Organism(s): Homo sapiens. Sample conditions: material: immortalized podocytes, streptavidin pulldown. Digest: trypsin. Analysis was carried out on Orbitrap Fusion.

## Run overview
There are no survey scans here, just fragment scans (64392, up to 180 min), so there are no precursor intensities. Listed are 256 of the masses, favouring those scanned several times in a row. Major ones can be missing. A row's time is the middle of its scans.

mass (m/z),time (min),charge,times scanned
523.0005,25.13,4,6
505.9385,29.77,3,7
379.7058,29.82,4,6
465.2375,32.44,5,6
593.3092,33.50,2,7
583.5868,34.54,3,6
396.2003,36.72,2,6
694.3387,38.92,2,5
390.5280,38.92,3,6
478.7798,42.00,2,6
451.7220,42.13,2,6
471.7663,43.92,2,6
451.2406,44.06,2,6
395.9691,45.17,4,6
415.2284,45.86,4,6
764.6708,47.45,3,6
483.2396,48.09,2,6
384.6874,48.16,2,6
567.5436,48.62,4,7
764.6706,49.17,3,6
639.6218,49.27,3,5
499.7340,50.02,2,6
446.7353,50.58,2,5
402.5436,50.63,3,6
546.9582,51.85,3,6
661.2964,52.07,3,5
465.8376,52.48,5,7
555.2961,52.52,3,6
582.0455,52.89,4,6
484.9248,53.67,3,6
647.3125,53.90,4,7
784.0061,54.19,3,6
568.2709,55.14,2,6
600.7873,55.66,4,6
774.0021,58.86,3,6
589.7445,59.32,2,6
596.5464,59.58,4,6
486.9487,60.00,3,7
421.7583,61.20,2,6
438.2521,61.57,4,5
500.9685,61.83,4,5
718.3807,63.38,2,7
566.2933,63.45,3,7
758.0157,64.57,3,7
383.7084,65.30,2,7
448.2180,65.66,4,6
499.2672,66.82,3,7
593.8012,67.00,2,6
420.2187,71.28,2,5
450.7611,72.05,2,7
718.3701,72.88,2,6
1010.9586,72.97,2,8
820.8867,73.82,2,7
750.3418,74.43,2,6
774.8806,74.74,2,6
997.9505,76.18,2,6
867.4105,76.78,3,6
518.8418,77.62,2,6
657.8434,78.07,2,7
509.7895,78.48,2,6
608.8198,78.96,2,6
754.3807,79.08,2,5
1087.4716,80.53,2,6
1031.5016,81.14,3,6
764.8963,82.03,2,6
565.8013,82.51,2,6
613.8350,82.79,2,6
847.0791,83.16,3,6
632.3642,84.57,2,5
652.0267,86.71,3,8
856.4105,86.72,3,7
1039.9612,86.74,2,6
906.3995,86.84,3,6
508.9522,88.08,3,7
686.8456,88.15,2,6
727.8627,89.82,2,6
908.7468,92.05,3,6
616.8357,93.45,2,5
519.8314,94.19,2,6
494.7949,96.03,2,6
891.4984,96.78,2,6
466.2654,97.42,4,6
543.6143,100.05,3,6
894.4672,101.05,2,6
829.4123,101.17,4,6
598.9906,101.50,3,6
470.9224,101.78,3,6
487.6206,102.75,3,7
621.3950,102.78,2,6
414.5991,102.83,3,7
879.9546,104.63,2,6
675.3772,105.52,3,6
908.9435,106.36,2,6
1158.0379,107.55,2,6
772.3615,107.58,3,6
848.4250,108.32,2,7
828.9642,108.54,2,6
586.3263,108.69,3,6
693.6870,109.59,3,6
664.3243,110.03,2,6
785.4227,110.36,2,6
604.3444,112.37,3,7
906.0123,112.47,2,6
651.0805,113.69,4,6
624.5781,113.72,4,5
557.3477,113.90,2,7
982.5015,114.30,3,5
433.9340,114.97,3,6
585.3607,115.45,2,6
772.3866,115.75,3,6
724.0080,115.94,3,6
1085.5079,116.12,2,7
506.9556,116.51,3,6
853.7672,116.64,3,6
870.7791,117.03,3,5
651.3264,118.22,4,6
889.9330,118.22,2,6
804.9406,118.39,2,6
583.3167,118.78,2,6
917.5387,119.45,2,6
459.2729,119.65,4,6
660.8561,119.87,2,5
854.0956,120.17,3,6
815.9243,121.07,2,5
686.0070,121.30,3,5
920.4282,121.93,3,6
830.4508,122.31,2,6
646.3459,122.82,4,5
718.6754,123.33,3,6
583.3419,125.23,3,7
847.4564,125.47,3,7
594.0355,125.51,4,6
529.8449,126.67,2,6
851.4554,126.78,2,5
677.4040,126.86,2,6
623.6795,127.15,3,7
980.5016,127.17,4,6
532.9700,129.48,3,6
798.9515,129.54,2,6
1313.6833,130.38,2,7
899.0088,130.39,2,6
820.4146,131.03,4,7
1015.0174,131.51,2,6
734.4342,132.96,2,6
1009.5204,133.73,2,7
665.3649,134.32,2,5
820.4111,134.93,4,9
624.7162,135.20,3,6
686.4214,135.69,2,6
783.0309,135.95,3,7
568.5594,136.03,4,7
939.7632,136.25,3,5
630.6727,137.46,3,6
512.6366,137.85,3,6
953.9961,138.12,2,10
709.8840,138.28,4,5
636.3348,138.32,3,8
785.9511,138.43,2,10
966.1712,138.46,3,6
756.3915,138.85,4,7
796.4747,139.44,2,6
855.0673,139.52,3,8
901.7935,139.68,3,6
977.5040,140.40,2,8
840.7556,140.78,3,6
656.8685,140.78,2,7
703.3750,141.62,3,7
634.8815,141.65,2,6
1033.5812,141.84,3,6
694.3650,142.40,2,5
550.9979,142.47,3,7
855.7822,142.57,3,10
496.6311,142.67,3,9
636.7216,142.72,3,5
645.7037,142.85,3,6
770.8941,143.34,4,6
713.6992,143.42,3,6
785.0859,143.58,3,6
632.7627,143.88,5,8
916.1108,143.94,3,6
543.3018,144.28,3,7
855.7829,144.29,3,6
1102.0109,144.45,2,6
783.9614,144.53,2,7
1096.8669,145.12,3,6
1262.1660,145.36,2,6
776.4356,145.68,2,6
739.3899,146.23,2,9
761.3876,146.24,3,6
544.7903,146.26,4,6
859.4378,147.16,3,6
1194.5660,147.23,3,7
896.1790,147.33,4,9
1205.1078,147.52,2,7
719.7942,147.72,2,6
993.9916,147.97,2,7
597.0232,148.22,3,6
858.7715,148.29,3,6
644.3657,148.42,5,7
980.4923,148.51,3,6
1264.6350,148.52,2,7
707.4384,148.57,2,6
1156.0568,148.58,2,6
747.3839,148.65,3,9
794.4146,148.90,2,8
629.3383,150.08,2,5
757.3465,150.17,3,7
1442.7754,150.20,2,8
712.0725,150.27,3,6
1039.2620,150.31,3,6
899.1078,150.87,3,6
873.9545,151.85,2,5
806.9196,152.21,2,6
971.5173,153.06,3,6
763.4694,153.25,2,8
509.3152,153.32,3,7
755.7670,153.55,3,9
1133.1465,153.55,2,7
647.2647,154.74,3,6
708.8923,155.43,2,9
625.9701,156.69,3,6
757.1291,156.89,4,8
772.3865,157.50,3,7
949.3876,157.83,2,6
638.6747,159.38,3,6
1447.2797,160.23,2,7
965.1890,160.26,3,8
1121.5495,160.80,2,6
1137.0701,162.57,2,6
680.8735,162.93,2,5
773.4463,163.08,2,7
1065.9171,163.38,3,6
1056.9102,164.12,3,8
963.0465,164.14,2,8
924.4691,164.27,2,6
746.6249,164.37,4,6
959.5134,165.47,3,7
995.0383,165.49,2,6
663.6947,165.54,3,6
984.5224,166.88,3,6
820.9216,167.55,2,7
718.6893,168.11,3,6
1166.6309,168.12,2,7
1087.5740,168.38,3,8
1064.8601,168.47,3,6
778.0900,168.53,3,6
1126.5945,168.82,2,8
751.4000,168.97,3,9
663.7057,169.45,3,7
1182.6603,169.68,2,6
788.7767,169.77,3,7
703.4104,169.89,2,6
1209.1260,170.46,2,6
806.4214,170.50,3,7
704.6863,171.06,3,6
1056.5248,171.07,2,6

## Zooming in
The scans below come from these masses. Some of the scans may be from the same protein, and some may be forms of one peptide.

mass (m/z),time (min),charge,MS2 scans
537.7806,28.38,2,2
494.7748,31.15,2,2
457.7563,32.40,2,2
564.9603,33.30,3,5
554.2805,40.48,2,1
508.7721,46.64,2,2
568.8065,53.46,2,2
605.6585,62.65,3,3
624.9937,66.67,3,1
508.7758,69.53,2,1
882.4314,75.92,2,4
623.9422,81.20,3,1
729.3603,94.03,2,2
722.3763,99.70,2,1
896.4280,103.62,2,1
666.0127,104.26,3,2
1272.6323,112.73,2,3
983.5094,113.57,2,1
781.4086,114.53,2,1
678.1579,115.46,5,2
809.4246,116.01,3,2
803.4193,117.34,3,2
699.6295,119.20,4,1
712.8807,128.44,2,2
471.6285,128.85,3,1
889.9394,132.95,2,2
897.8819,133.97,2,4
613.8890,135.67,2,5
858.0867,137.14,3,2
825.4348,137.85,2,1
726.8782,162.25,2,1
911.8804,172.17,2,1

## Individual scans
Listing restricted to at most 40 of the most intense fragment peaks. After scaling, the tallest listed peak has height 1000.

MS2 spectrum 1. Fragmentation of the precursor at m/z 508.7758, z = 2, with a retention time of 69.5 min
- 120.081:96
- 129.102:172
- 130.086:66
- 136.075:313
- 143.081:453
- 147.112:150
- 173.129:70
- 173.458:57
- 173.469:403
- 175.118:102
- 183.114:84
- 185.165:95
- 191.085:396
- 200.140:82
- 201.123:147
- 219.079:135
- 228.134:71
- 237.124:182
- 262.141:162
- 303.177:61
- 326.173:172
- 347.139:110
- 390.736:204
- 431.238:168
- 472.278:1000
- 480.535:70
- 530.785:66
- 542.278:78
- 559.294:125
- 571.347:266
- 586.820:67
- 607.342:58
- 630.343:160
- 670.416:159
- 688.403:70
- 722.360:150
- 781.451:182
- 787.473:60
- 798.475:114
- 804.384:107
Call: SMQVVPLDK - secure, 99%
From: Guanine nucleotide-binding protein-like 3 (GNL3, Q9BVP2)
Peak identities: 129.102 [y1-H2O]; 130.086 [y1-NH3]; 147.112 [y1]; 191.085 [a2]; 200.140 [int(QV-CO)]; 219.079 [b2]; 228.134 [int(QV)]; 262.141 [y2]; 326.173 [int(PLD)]; 347.139 [b3]; 390.736 [y7-H2O++]; 472.278 [y4]; 571.347 [y5]; 670.416 [y6]; 781.451 [y7-NH3]; 798.475 [y7]
Probably mixed in: SGDAC[+58.0055]IAEYQQAGR (3+), giving 175.118 [y1]; 303.177 [y3]; 431.238 [y4]; 559.294 [y5]; 722.360 [y6]

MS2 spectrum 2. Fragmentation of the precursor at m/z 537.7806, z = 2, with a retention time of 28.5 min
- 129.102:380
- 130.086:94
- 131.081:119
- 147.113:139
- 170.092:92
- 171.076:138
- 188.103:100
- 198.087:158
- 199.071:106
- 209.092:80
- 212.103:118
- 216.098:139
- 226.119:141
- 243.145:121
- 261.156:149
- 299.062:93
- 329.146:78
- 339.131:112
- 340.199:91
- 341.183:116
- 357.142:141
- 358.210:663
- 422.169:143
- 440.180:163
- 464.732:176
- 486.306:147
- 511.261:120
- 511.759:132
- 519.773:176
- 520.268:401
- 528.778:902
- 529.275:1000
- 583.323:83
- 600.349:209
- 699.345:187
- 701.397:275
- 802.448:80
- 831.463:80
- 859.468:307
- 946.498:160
Call: QSGTTNKPNK - secure, 99%
From: Filamin-A (FLNA, P21333)
Peak identities: 129.102 [y1-H2O]; 130.086 [y1-NH3]; 147.113 [y1]; 188.103 [a2]; 198.087 [b2-H2O]; 199.071 [b2-NH3]; 212.103 [int(PN)]; 216.098 [b2]; 243.145 [y2-H2O]; 261.156 [y2]; 340.199 [y3-H2O]; 341.183 [y3-NH3]; 357.142 [b4-NH3]; 358.210 [y3]; 464.732 [b9++]; 486.306 [y4]; 528.778 [prec-H2O++]; 529.275 [prec-H2O++ isotope]; 583.323 [y5-NH3]; 600.349 [y5]; 699.345 [b7-H2O]; 701.397 [y6]; 802.448 [y7]; 859.468 [y8]; 946.498 [y9]

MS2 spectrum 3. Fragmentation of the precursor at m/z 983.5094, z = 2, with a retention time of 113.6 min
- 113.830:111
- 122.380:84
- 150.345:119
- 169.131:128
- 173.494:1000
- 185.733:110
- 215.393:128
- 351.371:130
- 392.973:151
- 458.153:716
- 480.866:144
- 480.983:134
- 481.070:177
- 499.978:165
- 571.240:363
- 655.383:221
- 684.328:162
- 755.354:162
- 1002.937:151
Call: [+27.9949]-DAGEGLLAVQITDPEGKPK - uncertain, 40%
From: Filamin-A (FLNA, P21333), if the peptide is right
Peak identities: 458.153 [b5]; 571.240 [b6]; 655.383 [y6]; 684.328 [b7]; 755.354 [b8]

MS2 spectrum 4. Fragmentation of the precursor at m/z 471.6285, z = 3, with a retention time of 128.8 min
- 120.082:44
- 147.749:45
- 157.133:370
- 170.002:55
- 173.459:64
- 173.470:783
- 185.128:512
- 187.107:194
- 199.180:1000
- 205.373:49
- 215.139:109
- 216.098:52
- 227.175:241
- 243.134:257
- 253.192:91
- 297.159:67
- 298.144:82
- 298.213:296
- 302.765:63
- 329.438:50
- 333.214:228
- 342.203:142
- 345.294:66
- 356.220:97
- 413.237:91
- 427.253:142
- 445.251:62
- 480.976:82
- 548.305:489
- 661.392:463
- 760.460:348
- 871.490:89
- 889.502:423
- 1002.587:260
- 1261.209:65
Call: LIALLEVLSQKK[+58.0055] - uncertain, 55%; else LIALLEVLSQK[+58.0055]K - outside chance, 20%
From: Filamin-A (FLNA, P21333), if the peptide is right
Peak identities (first sequence): 157.133 [int(IA-CO)]; 185.128 [int(IA)]; 187.107 [y1-H2O]; 199.180 [a2]; 215.139 [int(LE-CO)]; 216.098 [int(SQ)]; 227.175 [b2]; 243.134 [int(LE)]; 298.213 [b3]; 333.214 [y2]; 342.203 [int(LEV)]; 356.220 [int(LLE)]; 427.253 [int(ALLE)]; 445.251 [y7++]; 548.305 [y4]; 661.392 [y5]; 760.460 [y6]; 871.490 [y7-H2O]; 889.502 [y7]; 1002.587 [y8]

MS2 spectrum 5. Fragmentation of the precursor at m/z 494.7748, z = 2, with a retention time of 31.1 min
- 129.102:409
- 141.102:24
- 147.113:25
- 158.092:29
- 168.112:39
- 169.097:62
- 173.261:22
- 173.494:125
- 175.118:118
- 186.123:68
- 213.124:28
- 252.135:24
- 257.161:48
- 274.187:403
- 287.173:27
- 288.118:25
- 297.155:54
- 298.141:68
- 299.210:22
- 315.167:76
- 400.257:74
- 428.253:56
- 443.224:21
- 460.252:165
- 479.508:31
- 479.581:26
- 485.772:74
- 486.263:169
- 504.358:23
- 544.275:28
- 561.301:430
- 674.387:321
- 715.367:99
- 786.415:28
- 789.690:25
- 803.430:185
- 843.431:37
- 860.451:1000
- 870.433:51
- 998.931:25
Call: KGEITGEVR - uncertain, 50%; else KGELTGEVR - uncertain, 50%
From: Filamin-A (FLNA, P21333) (or a close relative)
Peak identities (first sequence): 158.092 [y1-NH3]; 168.112 [b2-H2O]; 169.097 [b2-NH3]; 175.118 [y1]; 186.123 [b2]; 257.161 [y2-NH3]; 274.187 [y2]; 287.173 [a3]; 288.118 [int(TGE)]; 297.155 [b3-H2O]; 298.141 [b3-NH3]; 315.167 [b3]; 400.257 [a4]; 428.253 [b4]; 443.224 [y4-NH3]; 460.252 [y4]; 485.772 [prec-H2O++]; 486.263 [prec-NH3++]; 544.275 [y5-NH3]; 561.301 [y5]; 674.387 [y6]; 715.367 [b7]; 803.430 [y7]; 843.431 [y8-NH3]; 860.451 [y8]

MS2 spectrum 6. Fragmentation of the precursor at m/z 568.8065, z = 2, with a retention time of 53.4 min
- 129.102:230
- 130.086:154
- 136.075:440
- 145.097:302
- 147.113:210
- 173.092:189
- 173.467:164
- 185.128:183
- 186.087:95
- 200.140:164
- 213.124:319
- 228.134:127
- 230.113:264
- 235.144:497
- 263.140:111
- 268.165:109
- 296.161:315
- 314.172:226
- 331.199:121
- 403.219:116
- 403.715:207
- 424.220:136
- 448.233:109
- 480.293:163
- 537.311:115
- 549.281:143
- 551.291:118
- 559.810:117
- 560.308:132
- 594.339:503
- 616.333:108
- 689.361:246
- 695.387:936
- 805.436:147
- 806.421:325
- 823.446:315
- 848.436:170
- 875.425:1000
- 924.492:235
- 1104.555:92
Call: [+27.9949]-ALTQTGGPHVK - probable, 90%
From: Filamin-A (FLNA, P21333)
Peak identities: 129.102 [y1-H2O]; 130.086 [y1-NH3]; 147.113 [y1]; 185.128 [a2]; 213.124 [b2]; 230.113 [int(TQ)]; 296.161 [b3-H2O]; 314.172 [b3]; 403.219 [y8-H2O++]; 403.715 [y8-NH3++]; 424.220 [b4-H2O]; 480.293 [y4]; 537.311 [y5]; 559.810 [prec-H2O++]; 560.308 [prec-H2O++ isotope]; 594.339 [y6]; 695.387 [y7]; 805.436 [y8-H2O]; 806.421 [y8-NH3]; 823.446 [y8]; 924.492 [y9]

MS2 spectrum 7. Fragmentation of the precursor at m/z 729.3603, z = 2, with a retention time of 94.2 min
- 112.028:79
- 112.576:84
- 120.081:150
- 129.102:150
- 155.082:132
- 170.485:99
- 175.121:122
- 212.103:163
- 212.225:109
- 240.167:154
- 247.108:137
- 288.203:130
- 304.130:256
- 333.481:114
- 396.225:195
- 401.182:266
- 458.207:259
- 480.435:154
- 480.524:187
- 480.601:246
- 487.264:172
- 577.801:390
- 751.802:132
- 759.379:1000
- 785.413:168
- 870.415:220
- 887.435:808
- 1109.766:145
Call: [+27.9949]-AFGPGLQGGSAGSPAR - probable, 85%
From: Filamin-A (FLNA, P21333)
Peak identities: 120.081 [imm. F]; 155.082 [int(GP)]; 175.121 [y1]; 212.103 [int(GPG)]; 247.108 [b2]; 304.130 [b3]; 396.225 [int(PGLQ)]; 401.182 [b4]; 458.207 [b5]; 487.264 [y5]; 577.801 [y13++]; 759.379 [y9]; 870.415 [y10-NH3]; 887.435 [y10]

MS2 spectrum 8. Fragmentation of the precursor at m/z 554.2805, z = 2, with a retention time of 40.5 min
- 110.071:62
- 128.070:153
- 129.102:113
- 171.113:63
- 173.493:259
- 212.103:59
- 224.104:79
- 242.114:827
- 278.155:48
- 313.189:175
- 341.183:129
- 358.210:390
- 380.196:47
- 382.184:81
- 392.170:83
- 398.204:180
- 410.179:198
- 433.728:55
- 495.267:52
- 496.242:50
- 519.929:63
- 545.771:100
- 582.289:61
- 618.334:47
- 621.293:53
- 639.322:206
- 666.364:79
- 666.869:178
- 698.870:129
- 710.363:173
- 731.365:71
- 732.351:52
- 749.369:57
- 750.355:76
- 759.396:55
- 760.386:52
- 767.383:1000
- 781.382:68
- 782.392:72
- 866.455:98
Call: [+27.9949]-VNVGAGSHPNK - probable, 85%
From: Filamin-A (FLNA, P21333)
Peak identities: 110.071 [imm. H]; 128.070 [b1]; 129.102 [y1-H2O]; 212.103 [int(PN)]; 224.104 [b2-H2O]; 242.114 [b2]; 313.189 [a3]; 341.183 [b3]; 358.210 [y3]; 380.196 [b4-H2O]; 398.204 [b4]; 433.728 [y9++]; 495.267 [y4]; 545.771 [prec-NH3++]; 639.322 [y6]; 710.363 [y7]; 732.351 [b8-H2O]; 749.369 [y8-H2O]; 750.355 [b8]; 767.383 [y8]; 866.455 [y9]

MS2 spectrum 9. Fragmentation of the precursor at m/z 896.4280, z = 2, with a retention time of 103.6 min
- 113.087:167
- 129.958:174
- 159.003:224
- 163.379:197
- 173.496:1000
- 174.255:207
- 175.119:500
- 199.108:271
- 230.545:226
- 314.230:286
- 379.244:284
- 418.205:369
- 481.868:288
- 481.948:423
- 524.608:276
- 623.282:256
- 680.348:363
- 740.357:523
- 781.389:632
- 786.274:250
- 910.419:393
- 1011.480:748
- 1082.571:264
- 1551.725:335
Call: [+27.9949]-VANPSGNLTETYVQDR - probable, 85%
From: Filamin-A (FLNA, P21333)
Peak identities: 175.119 [y1]; 199.108 [b2]; 418.205 [y3]; 680.348 [y5]; 740.357 [y13++]; 781.389 [b8]; 910.419 [y7]; 1011.480 [b10]

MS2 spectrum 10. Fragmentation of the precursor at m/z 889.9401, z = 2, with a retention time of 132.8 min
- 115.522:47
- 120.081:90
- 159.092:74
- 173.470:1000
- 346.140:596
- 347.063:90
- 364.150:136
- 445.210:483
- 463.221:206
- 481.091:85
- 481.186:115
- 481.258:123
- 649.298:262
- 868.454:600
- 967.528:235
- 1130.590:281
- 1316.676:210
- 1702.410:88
Call: [+27.9949]-TFSVWYVPEVTGTHK - uncertain, 40%
From: Filamin-A (FLNA, P21333), if the peptide is right
Peak identities: 120.081 [imm. F]; 159.092 [imm. W]; 346.140 [b3-H2O]; 364.150 [b3]; 445.210 [b4-H2O]; 463.221 [b4]; 649.298 [b5]; 868.454 [y8]; 967.528 [y9]; 1130.590 [y10]; 1316.676 [y11]

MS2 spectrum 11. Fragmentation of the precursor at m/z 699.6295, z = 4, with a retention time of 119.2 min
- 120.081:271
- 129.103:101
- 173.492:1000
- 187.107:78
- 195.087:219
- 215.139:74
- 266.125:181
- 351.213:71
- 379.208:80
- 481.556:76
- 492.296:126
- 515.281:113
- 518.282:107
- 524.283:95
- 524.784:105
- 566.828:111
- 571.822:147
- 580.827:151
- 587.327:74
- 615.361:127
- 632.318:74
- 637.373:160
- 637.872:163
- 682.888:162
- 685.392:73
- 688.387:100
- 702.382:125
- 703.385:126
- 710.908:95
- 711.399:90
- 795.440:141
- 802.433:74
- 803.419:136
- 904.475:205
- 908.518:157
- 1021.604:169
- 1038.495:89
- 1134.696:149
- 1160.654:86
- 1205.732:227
Call: AIK[+58.0055]GPHLANSILFQSSGLTNGIIEEK - outside chance, 35%
From: Guanine nucleotide-binding protein-like 3 (GNL3, Q9BVP2), if the peptide is right
Peak identities: 120.081 [imm. F]; 129.103 [y1-H2O]; 515.281 [b10-H2O++]; 518.282 [y4]; 524.283 [b10++]; 524.784 [b10++ isotope]; 571.822 [b11-H2O++]; 580.827 [b11++]; 637.373 [b12++]; 637.872 [b12++ isotope]; 688.387 [y6]; 702.382 [b13-NH3++]; 703.385 [b20+++]; 710.908 [b13++]; 802.433 [y7]; 1160.654 [b11]

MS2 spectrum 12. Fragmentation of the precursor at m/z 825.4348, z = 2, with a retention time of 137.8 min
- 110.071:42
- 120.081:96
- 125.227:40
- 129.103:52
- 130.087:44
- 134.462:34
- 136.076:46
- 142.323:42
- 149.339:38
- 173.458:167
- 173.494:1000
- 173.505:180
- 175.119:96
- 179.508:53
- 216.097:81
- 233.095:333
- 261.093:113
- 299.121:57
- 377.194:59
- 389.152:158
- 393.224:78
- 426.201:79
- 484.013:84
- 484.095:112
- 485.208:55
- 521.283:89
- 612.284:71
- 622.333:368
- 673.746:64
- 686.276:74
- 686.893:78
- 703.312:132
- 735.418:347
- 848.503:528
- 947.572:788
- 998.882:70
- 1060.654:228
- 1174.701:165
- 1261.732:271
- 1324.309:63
Call: C[+58.0055]VQSNIVLLTQAFR - secure, 99%
From: Glutaminase kidney isoform, mitochondrial (GLS, O94925)
Peak identities: 120.081 [imm. F]; 175.119 [y1]; 216.097 [int(QS)]; 233.095 [a2]; 261.093 [b2]; 389.152 [b3]; 393.224 [y3]; 521.283 [y4]; 622.333 [y5]; 703.312 [b6]; 735.418 [y6]; 848.503 [y7]; 947.572 [y8]; 1060.654 [y9]; 1174.701 [y10]; 1261.732 [y11]

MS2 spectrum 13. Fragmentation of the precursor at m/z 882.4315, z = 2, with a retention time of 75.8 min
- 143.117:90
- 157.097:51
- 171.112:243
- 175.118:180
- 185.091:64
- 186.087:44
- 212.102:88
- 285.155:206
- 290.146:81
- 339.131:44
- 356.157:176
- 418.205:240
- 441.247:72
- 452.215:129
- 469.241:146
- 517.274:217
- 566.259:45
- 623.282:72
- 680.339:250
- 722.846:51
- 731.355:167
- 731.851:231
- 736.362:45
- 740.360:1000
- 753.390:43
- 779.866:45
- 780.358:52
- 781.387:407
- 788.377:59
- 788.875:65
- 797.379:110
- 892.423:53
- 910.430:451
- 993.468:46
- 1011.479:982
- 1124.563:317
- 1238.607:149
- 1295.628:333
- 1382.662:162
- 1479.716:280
Against scan 9, the neutral mass is about 27.99 Da lighter. Recurring here: scan 9's y1, y3, y5, y7 and y13++. Shifted by that mass: that scan's b2 to 171.112, b8 to 753.390.
Call: VANPSGNLTETYVQDR - secure, 99%
From: Filamin-A (FLNA, P21333)
Peak identities: 143.117 [a2]; 157.097 [int(PS-CO)]; 171.112 [b2]; 175.118 [y1]; 185.091 [int(PS)]; 186.087 [int(AN)]; 212.102 [int(NP)]; 285.155 [b3]; 290.146 [y2]; 356.157 [int(NPSG)]; 418.205 [y3]; 441.247 [a5]; 452.215 [b5-NH3]; 469.241 [b5]; 517.274 [y4]; 623.282 [b7-NH3]; 680.339 [y5]; 731.355 [y13-H2O++]; 731.851 [y13-NH3++]; 736.362 [b8-NH3]; 740.360 [y13++]; 753.390 [b8]; 781.387 [y6]; 788.377 [y14-H2O++]; 788.875 [y14-NH3++]; 797.379 [y14++]; 892.423 [y7-H2O]; 910.430 [y7]; 993.468 [y8-H2O]; 1011.479 [y8]; 1124.563 [y9]; 1238.607 [y10]; 1295.628 [y11]; 1382.662 [y12]; 1479.716 [y13]

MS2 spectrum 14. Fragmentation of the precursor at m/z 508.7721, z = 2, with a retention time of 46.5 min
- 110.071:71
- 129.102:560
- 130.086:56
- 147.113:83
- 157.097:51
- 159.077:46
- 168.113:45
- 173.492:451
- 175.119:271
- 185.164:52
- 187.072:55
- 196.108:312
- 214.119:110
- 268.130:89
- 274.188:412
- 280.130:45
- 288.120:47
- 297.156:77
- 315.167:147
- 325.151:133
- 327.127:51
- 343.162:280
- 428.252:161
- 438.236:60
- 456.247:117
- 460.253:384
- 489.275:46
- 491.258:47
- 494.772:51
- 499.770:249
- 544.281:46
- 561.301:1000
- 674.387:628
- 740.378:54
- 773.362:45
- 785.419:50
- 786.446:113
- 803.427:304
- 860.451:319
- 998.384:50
Call: [+27.9949]-KGEITGEVR - favoured, 80%; else [+27.9949]-KGELTGEVR - outside chance, 10%
From: Filamin-A (FLNA, P21333) (or a close relative)
Peak identities (first sequence): 129.102 [a1]; 157.097 [b1]; 159.077 [int(TG)]; 175.119 [y1]; 187.072 [int(GE)]; 196.108 [b2-H2O]; 214.119 [b2]; 274.188 [y2]; 288.120 [int(TGE)]; 315.167 [a3]; 325.151 [b3-H2O]; 343.162 [b3]; 428.252 [a4]; 438.236 [b4-H2O]; 456.247 [b4]; 460.253 [y4]; 499.770 [prec-H2O++]; 561.301 [y5]; 674.387 [y6]; 785.419 [y7-H2O]; 803.427 [y7]; 860.451 [y8]

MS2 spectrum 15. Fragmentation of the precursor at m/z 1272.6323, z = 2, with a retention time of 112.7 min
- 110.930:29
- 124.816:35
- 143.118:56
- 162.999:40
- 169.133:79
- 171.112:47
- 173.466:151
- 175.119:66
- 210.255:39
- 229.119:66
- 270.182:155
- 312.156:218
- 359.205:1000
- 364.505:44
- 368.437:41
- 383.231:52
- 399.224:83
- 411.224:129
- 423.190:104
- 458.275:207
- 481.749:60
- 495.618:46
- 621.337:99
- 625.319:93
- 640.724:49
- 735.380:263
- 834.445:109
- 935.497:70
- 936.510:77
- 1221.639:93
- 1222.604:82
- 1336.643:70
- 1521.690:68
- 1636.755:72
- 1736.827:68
Call: GLVEPVDVVDNADGTQTVNYVPSR - secure, 99%
From: Filamin-A (FLNA, P21333)
Peak identities: 143.118 [a2]; 171.112 [b2]; 175.119 [y1]; 229.119 [int(VE)]; 270.182 [b3]; 312.156 [int(PVD)]; 359.205 [y3]; 399.224 [b4]; 411.224 [int(PVDV)]; 458.275 [y4]; 621.337 [y5]; 625.319 [int(PVDVVD)]; 735.380 [y6]; 834.445 [y7]; 935.497 [y8]; 1221.639 [y11]; 1336.643 [y12]; 1636.755 [y15]

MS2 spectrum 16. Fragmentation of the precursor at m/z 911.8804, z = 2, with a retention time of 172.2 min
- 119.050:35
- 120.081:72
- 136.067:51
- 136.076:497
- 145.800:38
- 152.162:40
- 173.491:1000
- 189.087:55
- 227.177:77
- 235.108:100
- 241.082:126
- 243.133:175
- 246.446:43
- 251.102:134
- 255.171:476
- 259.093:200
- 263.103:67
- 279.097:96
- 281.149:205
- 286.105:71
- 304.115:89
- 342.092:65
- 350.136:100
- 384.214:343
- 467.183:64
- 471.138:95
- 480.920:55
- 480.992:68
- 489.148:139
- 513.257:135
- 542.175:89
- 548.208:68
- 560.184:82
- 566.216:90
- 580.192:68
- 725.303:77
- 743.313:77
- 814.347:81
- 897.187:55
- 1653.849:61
Call: [+27.9949]-IIEEDDAYDFSTDYV - uncertain, 40%
From: Guanine nucleotide-binding protein-like 3 (GNL3, Q9BVP2), if the peptide is right
Peak identities: 120.081 [imm. F]; 136.076 [imm. Y]; 227.177 [a2]; 255.171 [b2]; 281.149 [y2]; 286.105 [int(STD-H2O)]; 304.115 [int(STD)]; 350.136 [int(DAY)]; 384.214 [b3]; 489.148 [int(EEDD)]; 513.257 [b4]; 725.303 [b6-H2O]; 743.313 [b6]; 814.347 [b7]

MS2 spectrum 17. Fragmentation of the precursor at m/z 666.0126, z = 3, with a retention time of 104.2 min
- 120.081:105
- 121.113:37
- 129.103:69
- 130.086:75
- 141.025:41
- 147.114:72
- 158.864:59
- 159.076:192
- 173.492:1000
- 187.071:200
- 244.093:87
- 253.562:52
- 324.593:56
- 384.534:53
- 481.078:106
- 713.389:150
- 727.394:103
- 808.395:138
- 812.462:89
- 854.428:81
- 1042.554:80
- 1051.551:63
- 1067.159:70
Call: DAGEGLLAVQITDPEGK[+58.0055]PK - outside chance, 35%
From: Filamin-A (FLNA, P21333), if the peptide is right
Peak identities: 129.103 [y1-H2O]; 130.086 [y1-NH3]; 147.114 [y1]; 159.076 [a2]; 187.071 [b2]; 244.093 [b3]; 713.389 [y6]; 727.394 [y13++]; 812.462 [y15++]; 1042.554 [y9]

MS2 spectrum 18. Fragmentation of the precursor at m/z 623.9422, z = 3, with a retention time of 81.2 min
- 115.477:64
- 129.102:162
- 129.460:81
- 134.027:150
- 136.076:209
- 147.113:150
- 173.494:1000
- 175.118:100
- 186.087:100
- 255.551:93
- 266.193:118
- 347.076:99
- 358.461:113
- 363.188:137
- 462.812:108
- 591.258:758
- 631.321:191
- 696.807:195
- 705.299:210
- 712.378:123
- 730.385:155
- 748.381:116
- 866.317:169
Call: SPYTVTVGQAC[+58.0055]NPSAC[+58.0055]R - probable, 90%
From: Filamin-A (FLNA, P21333)
Peak identities: 136.076 [imm. Y]; 175.118 [y1]; 186.087 [int(GQ)]; 591.258 [y5]; 631.321 [b6-H2O]; 705.299 [y6]; 730.385 [b7-H2O]; 748.381 [b7]; 866.317 [y7]

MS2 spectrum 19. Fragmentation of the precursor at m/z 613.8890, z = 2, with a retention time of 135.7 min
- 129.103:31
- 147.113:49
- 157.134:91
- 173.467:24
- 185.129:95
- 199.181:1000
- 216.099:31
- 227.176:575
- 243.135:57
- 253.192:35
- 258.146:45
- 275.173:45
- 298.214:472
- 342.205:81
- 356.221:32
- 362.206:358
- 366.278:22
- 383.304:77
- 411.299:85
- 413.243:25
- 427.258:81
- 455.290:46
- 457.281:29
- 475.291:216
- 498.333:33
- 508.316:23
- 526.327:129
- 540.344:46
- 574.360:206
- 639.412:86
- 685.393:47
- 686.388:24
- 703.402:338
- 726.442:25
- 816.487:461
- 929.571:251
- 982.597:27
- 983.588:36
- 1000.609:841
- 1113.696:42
Call: LIALLEVLSQK - secure, 99%
From: Filamin-A (FLNA, P21333) (or a close relative)
Peak identities: 129.103 [y1-H2O]; 147.113 [y1]; 157.134 [int(IA-CO)]; 185.129 [int(IA)]; 199.181 [a2]; 216.099 [int(SQ)]; 227.176 [b2]; 243.135 [int(LE)]; 258.146 [y2-NH3]; 275.173 [y2]; 298.214 [b3]; 342.205 [int(LEV)]; 356.221 [int(LLE)]; 362.206 [y3]; 383.304 [a4]; 411.299 [b4]; 427.258 [int(ALLE)]; 455.290 [int(LLEV)]; 457.281 [y4-H2O]; 475.291 [y4]; 574.360 [y5]; 685.393 [y6-H2O]; 703.402 [y6]; 816.487 [y7]; 929.571 [y8]; 982.597 [y9-H2O]; 983.588 [y9-NH3]; 1000.609 [y9]; 1113.696 [y10]

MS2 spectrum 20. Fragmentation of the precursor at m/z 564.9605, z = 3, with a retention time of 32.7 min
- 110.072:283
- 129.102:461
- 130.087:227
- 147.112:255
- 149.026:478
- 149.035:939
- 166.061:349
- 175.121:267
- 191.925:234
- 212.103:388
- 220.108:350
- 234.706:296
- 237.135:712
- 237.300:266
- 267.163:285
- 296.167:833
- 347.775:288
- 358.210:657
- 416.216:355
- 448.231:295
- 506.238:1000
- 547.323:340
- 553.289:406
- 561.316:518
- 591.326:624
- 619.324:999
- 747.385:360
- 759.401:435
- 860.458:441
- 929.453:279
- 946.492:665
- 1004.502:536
Call: VHGPGIQSGTTNK[+58.0055]PNK - favoured, 70%
From: Filamin-A (FLNA, P21333), if the peptide is right
Peak identities: 110.072 [imm. H]; 129.102 [y1-H2O]; 130.087 [y1-NH3]; 147.112 [y1]; 212.103 [int(GPG)]; 237.135 [b2]; 358.210 [y3]; 448.231 [b5]; 561.316 [b6]; 759.401 [y6]; 860.458 [y7]; 1004.502 [y9]

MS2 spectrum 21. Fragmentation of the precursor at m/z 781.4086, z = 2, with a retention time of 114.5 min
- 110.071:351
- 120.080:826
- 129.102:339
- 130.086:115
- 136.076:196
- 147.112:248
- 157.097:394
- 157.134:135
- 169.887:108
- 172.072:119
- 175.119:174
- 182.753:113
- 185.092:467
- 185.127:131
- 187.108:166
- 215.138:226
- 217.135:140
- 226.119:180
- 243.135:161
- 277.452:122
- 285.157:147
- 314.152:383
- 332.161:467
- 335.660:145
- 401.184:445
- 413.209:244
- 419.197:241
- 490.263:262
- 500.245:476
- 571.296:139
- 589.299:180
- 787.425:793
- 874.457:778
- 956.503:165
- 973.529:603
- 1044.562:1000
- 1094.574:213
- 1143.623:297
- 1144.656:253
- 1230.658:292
Call: SPFSVAVSPSLDLS[+27.9949]K - uncertain, 45%; else SPFSVAVSPS[+27.9949]LDLSK - uncertain, 40%
From: Filamin-A (FLNA, P21333)
Peak identities (first sequence): 120.080 [imm. F]; 129.102 [y1-H2O]; 130.086 [y1-NH3]; 147.112 [y1]; 157.097 [a2]; 185.092 [b2]; 187.108 [int(SV)]; 314.152 [b3-H2O]; 332.161 [b3]; 401.184 [b4-H2O]; 419.197 [b4]; 500.245 [b5-H2O]; 571.296 [b6-H2O]; 589.299 [b6]; 787.425 [y7]; 874.457 [y8]; 956.503 [y9-NH3]; 973.529 [y9]; 1044.562 [y10]; 1143.623 [y11]; 1230.658 [y12]

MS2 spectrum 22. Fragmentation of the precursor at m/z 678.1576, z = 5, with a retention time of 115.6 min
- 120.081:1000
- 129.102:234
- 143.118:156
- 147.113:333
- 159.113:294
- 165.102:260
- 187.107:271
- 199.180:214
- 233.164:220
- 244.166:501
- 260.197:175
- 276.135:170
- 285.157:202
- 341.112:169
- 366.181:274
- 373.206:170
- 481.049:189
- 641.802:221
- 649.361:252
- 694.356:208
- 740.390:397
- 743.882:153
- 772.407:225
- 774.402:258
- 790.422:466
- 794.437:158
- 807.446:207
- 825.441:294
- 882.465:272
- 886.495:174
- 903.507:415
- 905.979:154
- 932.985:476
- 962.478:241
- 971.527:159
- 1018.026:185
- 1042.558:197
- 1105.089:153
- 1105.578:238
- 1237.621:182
Call: GPHLANSILFQSSGLTNGIIEEKDIHEELPK - probable, 90%
From: Guanine nucleotide-binding protein-like 3 (GNL3, Q9BVP2)
Peak identities: 120.081 [imm. F]; 129.102 [y1-H2O]; 147.113 [y1]; 244.166 [y2]; 276.135 [int(FQ)]; 285.157 [int(NGI)]; 740.390 [y12++]; 772.407 [b8-H2O]; 790.422 [b8]; 825.441 [y14++]; 882.465 [y15++]; 903.507 [b9]; 932.985 [y16++]; 1018.026 [y18++]

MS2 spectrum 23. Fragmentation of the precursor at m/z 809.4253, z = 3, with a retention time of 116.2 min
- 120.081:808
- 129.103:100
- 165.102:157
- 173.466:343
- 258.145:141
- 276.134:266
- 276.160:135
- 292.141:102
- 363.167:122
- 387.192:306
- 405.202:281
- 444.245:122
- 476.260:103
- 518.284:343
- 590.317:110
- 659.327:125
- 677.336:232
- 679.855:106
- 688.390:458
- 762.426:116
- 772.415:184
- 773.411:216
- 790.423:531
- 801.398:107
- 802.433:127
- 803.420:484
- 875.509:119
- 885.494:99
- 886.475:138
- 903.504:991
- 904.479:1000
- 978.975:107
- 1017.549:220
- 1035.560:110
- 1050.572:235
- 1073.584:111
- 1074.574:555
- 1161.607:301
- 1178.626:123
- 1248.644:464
Call: GPHLANSILFQSSGLTN[+0.9840]GIIEEK - secure, 98%
From: Guanine nucleotide-binding protein-like 3 (GNL3, Q9BVP2)
Peak identities: 120.081 [imm. F]; 129.103 [y1-H2O]; 258.145 [y2-H2O]; 276.134 [int(FQ)]; 276.160 [y2]; 292.141 [b3]; 363.167 [int(FQS)]; 387.192 [y3-H2O]; 405.202 [y3]; 476.260 [b5]; 518.284 [y4]; 659.327 [b7-H2O]; 677.336 [b7]; 679.855 [y13-H2O++]; 688.390 [y6]; 762.426 [a8]; 772.415 [b8-H2O]; 790.423 [b8]; 803.420 [y7]; 875.509 [a9]; 885.494 [b9-H2O]; 886.475 [b9-NH3]; 903.504 [b9]; 904.479 [y8]; 1017.549 [y9]; 1050.572 [b10]; 1074.574 [y10]; 1161.607 [y11]; 1178.626 [b11]; 1248.644 [y12]

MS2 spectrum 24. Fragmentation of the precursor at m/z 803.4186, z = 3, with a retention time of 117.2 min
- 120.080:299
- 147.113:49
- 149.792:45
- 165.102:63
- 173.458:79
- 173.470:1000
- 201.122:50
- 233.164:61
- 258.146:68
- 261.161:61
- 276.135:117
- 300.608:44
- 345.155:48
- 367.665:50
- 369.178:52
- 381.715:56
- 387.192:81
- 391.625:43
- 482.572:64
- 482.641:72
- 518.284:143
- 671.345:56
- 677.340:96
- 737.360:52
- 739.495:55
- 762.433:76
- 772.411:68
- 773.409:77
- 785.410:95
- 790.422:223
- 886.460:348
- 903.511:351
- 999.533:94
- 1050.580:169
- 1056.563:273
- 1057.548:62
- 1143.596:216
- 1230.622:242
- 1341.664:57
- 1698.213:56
Against scan 23, this peptide measures about 18.02 Da lighter. Recurring here: scan 23's b7, b8, b9, b10 and y4. Shifted by that mass: scan 23's y7 to 785.410, y8 to 886.460, y9 to 999.533, y10 to 1056.563, y11 to 1143.596.
Call: GPHLANSILFQSSGLTN[-17.0265]GIIEEK - favoured, 70%
From: Guanine nucleotide-binding protein-like 3 (GNL3, Q9BVP2), if the peptide is right
Peak identities: 120.080 [imm. F]; 147.113 [y1]; 201.122 [int(SI)]; 233.164 [int(LF-CO)]; 258.146 [y2-H2O]; 261.161 [int(LF)]; 276.135 [int(FQ)]; 369.178 [int(GLTN[-17.0265])]; 387.192 [y3-H2O]; 518.284 [y4]; 677.340 [b7]; 762.433 [a8]; 772.411 [b8-H2O]; 785.410 [y7]; 790.422 [b8]; 886.460 [y8]; 903.511 [b9]; 999.533 [y9]; 1050.580 [b10]; 1056.563 [y10]; 1143.596 [y11]; 1230.622 [y12]; 1341.664 [y13-NH3]

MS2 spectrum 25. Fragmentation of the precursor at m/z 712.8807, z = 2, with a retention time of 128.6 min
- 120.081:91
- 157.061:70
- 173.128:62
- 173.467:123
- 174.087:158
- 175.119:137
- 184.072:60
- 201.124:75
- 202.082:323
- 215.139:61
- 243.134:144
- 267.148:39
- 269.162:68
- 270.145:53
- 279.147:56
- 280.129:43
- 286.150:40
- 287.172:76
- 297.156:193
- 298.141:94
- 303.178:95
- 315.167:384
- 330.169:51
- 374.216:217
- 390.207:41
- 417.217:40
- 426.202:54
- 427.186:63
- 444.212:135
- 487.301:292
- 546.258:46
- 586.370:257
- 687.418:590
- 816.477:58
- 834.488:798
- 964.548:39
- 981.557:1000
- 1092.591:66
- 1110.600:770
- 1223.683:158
Call: NSLEFFTVLAQR - secure, 99%
From: Guanine nucleotide-binding protein-like 3 (GNL3, Q9BVP2)
Peak identities: 120.081 [imm. F]; 173.128 [int(SL-CO)]; 174.087 [a2]; 175.119 [y1]; 184.072 [b2-H2O]; 201.124 [int(SL)]; 202.082 [b2]; 215.139 [int(LE-CO)]; 243.134 [int(LE)]; 286.150 [y2-NH3]; 287.172 [a3]; 297.156 [b3-H2O]; 298.141 [b3-NH3]; 303.178 [y2]; 315.167 [b3]; 330.169 [int(SLE)]; 374.216 [y3]; 390.207 [int(LEF)]; 426.202 [b4-H2O]; 427.186 [b4-NH3]; 444.212 [b4]; 487.301 [y4]; 586.370 [y5]; 687.418 [y6]; 816.477 [y7-H2O]; 834.488 [y7]; 981.557 [y8]; 1092.591 [y9-H2O]; 1110.600 [y9]; 1223.683 [y10]

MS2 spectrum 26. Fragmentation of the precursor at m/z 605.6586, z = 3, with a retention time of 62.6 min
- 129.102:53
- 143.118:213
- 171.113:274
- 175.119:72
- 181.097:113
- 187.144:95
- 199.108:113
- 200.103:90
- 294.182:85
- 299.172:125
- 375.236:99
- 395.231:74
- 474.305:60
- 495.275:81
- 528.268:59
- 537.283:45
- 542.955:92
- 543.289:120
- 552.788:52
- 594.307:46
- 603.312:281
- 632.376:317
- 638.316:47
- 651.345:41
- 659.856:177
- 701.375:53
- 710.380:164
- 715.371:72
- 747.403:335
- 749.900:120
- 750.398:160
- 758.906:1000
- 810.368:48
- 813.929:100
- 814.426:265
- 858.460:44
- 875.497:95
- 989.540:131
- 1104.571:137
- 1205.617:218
Call: VAQPTITDNKDGTVTVR - secure, 99%
From: Filamin-A (FLNA, P21333)
Peak identities: 143.118 [a2]; 171.113 [b2]; 175.119 [y1]; 181.097 [int(PT-H2O)]; 199.108 [int(PT)]; 200.103 [int(AQ)]; 299.172 [b3]; 375.236 [y3]; 474.305 [y4]; 495.275 [y9++]; 528.268 [int(PTITD)]; 552.788 [y10++]; 594.307 [y11-H2O++]; 603.312 [y11++]; 632.376 [y6]; 651.345 [y12-NH3++]; 659.856 [y12++]; 701.375 [y13-H2O++]; 710.380 [y13++]; 747.403 [y7]; 749.900 [y14-H2O++]; 750.398 [y14-NH3++]; 758.906 [y14++]; 813.929 [y15-H2O++]; 814.426 [y15-NH3++]; 858.460 [y16++]; 875.497 [y8]; 989.540 [y9]; 1104.571 [y10]; 1205.617 [y11]

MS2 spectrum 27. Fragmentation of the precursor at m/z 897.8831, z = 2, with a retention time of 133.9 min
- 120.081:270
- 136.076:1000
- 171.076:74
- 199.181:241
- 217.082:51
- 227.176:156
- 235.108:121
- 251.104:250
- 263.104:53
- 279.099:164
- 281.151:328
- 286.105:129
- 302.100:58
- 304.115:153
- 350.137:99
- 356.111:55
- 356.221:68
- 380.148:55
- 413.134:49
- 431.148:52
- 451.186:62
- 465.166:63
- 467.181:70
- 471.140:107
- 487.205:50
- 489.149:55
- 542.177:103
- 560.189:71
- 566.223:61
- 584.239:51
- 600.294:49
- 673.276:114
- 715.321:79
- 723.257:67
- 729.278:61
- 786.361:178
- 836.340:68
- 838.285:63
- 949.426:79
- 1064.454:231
Call: IIEEDDAYDFSTDYV - secure, 99%
From: Guanine nucleotide-binding protein-like 3 (GNL3, Q9BVP2)
Peak identities: 120.081 [imm. F]; 136.076 [imm. Y]; 199.181 [a2]; 217.082 [int(TD)]; 227.176 [b2]; 235.108 [int(AY)]; 251.104 [int(YD-CO)]; 263.104 [int(DF)]; 279.099 [int(YD)]; 281.151 [y2]; 286.105 [int(STD-H2O)]; 302.100 [int(DDA)]; 304.115 [int(STD)]; 350.137 [int(DAY)]; 356.221 [b3]; 380.148 [int(TDY)]; 431.148 [int(EDDA)]; 451.186 [int(DFST)]; 465.166 [int(DDAY)]; 467.181 [int(STDY)]; 487.205 [int(IEED)]; 489.149 [int(EEDD)]; 600.294 [b5]; 715.321 [b6]; 786.361 [b7]; 949.426 [b8]; 1064.454 [b9]

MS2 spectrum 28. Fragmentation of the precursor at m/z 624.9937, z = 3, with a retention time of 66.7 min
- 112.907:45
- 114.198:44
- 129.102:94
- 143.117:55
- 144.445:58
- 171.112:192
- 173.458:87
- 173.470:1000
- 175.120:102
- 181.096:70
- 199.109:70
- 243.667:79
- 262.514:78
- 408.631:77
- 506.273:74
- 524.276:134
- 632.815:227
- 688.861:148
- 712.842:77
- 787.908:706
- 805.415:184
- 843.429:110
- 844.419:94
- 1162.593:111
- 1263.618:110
Call: no confident match

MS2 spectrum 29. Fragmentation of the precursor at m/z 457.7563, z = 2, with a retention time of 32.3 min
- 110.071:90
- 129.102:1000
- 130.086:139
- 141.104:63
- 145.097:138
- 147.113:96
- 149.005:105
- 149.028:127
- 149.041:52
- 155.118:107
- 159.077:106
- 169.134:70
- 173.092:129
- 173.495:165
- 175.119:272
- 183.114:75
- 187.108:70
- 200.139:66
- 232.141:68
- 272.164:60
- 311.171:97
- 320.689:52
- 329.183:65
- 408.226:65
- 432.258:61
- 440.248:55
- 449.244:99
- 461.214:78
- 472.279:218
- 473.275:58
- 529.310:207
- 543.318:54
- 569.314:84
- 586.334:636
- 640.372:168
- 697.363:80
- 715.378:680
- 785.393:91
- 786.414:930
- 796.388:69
Call: KAEGPGLSR - secure, 99%
From: Filamin-A (FLNA, P21333)
Peak identities: 175.119 [y1]; 183.114 [b2-NH3]; 200.139 [b2]; 311.171 [b3-H2O]; 329.183 [b3]; 432.258 [y4]; 449.244 [prec-NH3++]; 529.310 [y5]; 586.334 [y6]; 697.363 [y7-H2O]; 715.378 [y7]; 786.414 [y8]

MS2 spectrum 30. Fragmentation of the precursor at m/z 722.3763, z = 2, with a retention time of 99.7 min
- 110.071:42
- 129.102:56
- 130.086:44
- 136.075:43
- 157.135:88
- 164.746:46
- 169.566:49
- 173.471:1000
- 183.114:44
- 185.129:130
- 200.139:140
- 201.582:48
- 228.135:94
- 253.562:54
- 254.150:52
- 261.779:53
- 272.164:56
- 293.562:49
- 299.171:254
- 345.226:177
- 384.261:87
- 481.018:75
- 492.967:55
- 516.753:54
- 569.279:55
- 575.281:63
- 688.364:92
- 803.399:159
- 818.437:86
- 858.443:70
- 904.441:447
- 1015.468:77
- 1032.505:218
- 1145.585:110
Call: IANLQTDLS[+27.9949]DGLR - probable, 90%
From: Filamin-A (FLNA, P21333)
Peak identities: 157.135 [a2]; 185.129 [b2]; 200.139 [int(NL-CO)]; 228.135 [int(NL)]; 299.171 [b3]; 345.226 [y3]; 516.753 [y9++]; 575.281 [y5]; 688.364 [y6]; 803.399 [y7]; 904.441 [y8]; 1015.468 [y9-NH3]; 1032.505 [y9]; 1145.585 [y10]

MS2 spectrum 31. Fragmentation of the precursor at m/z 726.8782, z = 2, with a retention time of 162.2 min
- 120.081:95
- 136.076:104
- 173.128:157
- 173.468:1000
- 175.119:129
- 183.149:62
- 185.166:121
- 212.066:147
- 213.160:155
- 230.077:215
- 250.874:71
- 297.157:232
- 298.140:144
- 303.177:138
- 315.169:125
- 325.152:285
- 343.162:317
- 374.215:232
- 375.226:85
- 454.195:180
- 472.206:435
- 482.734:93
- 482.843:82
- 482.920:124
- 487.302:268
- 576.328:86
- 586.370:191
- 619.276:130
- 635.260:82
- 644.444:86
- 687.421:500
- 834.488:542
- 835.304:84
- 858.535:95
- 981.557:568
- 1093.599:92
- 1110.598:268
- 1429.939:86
Against scan 25, this peptide measures about 27.99 Da heavier. Recurring here: scan 25's y2, y3, y4, y5, y6, y7, y8 and y9. Moved by the same mass: that scan's b2 to 230.077, b3 to 343.162, b4 to 472.206.
Call: [+27.9949]-NSLEFFTVLAQR - probable, 85%
From: Guanine nucleotide-binding protein-like 3 (GNL3, Q9BVP2)
Peak identities: 120.081 [imm. F]; 175.119 [y1]; 185.166 [int(VL-CO)]; 212.066 [b2-H2O]; 213.160 [int(VL)]; 230.077 [b2]; 303.177 [y2]; 315.169 [a3]; 325.152 [b3-H2O]; 343.162 [b3]; 374.215 [y3]; 454.195 [b4-H2O]; 472.206 [b4]; 487.302 [y4]; 586.370 [y5]; 619.276 [b5]; 687.421 [y6]; 834.488 [y7]; 981.557 [y8]; 1110.598 [y9]

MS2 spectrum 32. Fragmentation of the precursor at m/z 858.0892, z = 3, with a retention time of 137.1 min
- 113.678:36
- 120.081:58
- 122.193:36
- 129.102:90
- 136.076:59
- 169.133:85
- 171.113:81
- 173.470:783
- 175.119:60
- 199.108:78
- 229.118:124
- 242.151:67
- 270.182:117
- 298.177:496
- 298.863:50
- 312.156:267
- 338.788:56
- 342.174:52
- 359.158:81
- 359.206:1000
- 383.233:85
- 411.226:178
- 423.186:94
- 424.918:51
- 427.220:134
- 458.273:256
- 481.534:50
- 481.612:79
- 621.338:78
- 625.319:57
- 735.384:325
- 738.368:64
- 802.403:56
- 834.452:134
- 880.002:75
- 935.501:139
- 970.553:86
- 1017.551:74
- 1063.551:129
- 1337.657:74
Against scan 15, the neutral mass is about 28.00 Da heavier. Shared peaks include that scan's y1, y3, y4, y5, y6, y7 and y8. Moved by the same mass: that scan's b2 to 199.108, b3 to 298.177, b4 to 427.220.
Call: [+27.9949]-GLVEPVDVVDNADGTQTVNYVPSR - probable, 85%
From: Filamin-A (FLNA, P21333)
Peak identities: 136.076 [imm. Y]; 171.113 [a2]; 175.119 [y1]; 199.108 [b2]; 229.118 [int(VE)]; 270.182 [a3]; 298.177 [b3]; 312.156 [int(PVD)]; 342.174 [y3-NH3]; 359.206 [y3]; 411.226 [int(PVDV)]; 427.220 [b4]; 458.273 [y4]; 621.338 [y5]; 625.319 [int(PVDVVD)]; 735.384 [y6]; 738.368 [b7]; 834.452 [y7]; 935.501 [y8]; 1063.551 [y9]

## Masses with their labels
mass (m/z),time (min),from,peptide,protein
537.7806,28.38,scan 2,QSGTTNKPNK,FLNA
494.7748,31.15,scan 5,KGEITGEVR (I or L uncertain),FLNA (or a close relative)
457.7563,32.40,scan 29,KAEGPGLSR,FLNA
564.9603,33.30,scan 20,VHGPGIQSGTTNK[+58.0055]PNK (uncertain),"FLNA, if the peptide is right"
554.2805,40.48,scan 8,[+27.9949]-VNVGAGSHPNK,FLNA
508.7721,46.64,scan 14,[+27.9949]-KGEITGEVR (I or L uncertain),FLNA (or a close relative)
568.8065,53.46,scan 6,[+27.9949]-ALTQTGGPHVK,FLNA
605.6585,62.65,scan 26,VAQPTITDNKDGTVTVR,FLNA
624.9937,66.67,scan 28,no label,-
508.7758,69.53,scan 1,SMQVVPLDK,GNL3
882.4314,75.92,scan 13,VANPSGNLTETYVQDR,FLNA
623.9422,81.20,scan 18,SPYTVTVGQAC[+58.0055]NPSAC[+58.0055]R,FLNA
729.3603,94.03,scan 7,[+27.9949]-AFGPGLQGGSAGSPAR,FLNA
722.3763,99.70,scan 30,IANLQTDLS[+27.9949]DGLR,FLNA
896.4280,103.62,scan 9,[+27.9949]-VANPSGNLTETYVQDR,FLNA
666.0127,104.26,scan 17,DAGEGLLAVQITDPEGK[+58.0055]PK (only a guess),"FLNA, if the peptide is right"
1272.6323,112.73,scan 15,GLVEPVDVVDNADGTQTVNYVPSR,FLNA
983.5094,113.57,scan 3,[+27.9949]-DAGEGLLAVQITDPEGKPK (only a guess),"FLNA, if the peptide is right"
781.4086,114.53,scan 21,SPFSVAVSPSLDLS[+27.9949]K (site uncertain),FLNA
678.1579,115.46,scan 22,GPHLANSILFQSSGLTNGIIEEKDIHEELPK,GNL3
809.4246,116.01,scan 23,GPHLANSILFQSSGLTN[+0.9840]GIIEEK,GNL3
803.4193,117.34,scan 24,GPHLANSILFQSSGLTN[-17.0265]GIIEEK (uncertain),"GNL3, if the peptide is right"
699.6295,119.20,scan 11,AIK[+58.0055]GPHLANSILFQSSGLTNGIIEEK (only a guess),"GNL3, if the peptide is right"
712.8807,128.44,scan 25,NSLEFFTVLAQR,GNL3
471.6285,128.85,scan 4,LIALLEVLSQKK[+58.0055] (uncertain),"FLNA, if the peptide is right"
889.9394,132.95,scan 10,[+27.9949]-TFSVWYVPEVTGTHK (only a guess),"FLNA, if the peptide is right"
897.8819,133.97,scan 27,IIEEDDAYDFSTDYV,GNL3
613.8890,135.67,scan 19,LIALLEVLSQK,FLNA (or a close relative)
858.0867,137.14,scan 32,[+27.9949]-GLVEPVDVVDNADGTQTVNYVPSR,FLNA
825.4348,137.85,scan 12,C[+58.0055]VQSNIVLLTQAFR,GLS
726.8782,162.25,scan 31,[+27.9949]-NSLEFFTVLAQR,GNL3
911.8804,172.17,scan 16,[+27.9949]-IIEEDDAYDFSTDYV (only a guess),"GNL3, if the peptide is right"

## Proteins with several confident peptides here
- Scans 1, 22, 23, 25, 27 and 31: 5 peptides of Guanine nucleotide-binding protein-like 3 (GNL3, Q9BVP2). These scans cover residues 291-299, 360-371, 445-475 and 535-549 of its 549 residues. Scans 11, 16 and 24 may belong here too.
- Scans 2, 5, 6, 7, 8, 9, 13, 14, 15, 18, 19, 21, 26, 29, 30 and 32: 13 peptides of Filamin-A (FLNA, P21333). These scans cover residues 64-87, 468-484, 761-771, 876-884, 959-973, 1072-1087, 1284-1294, 1297-1312, 1366-1375, 1492-1515, 1801-1809 and 1815-1831 of its 2647 residues. 2 of the peptides could also come from a close relative. Scans 3, 4, 10, 17 and 20 may belong here too.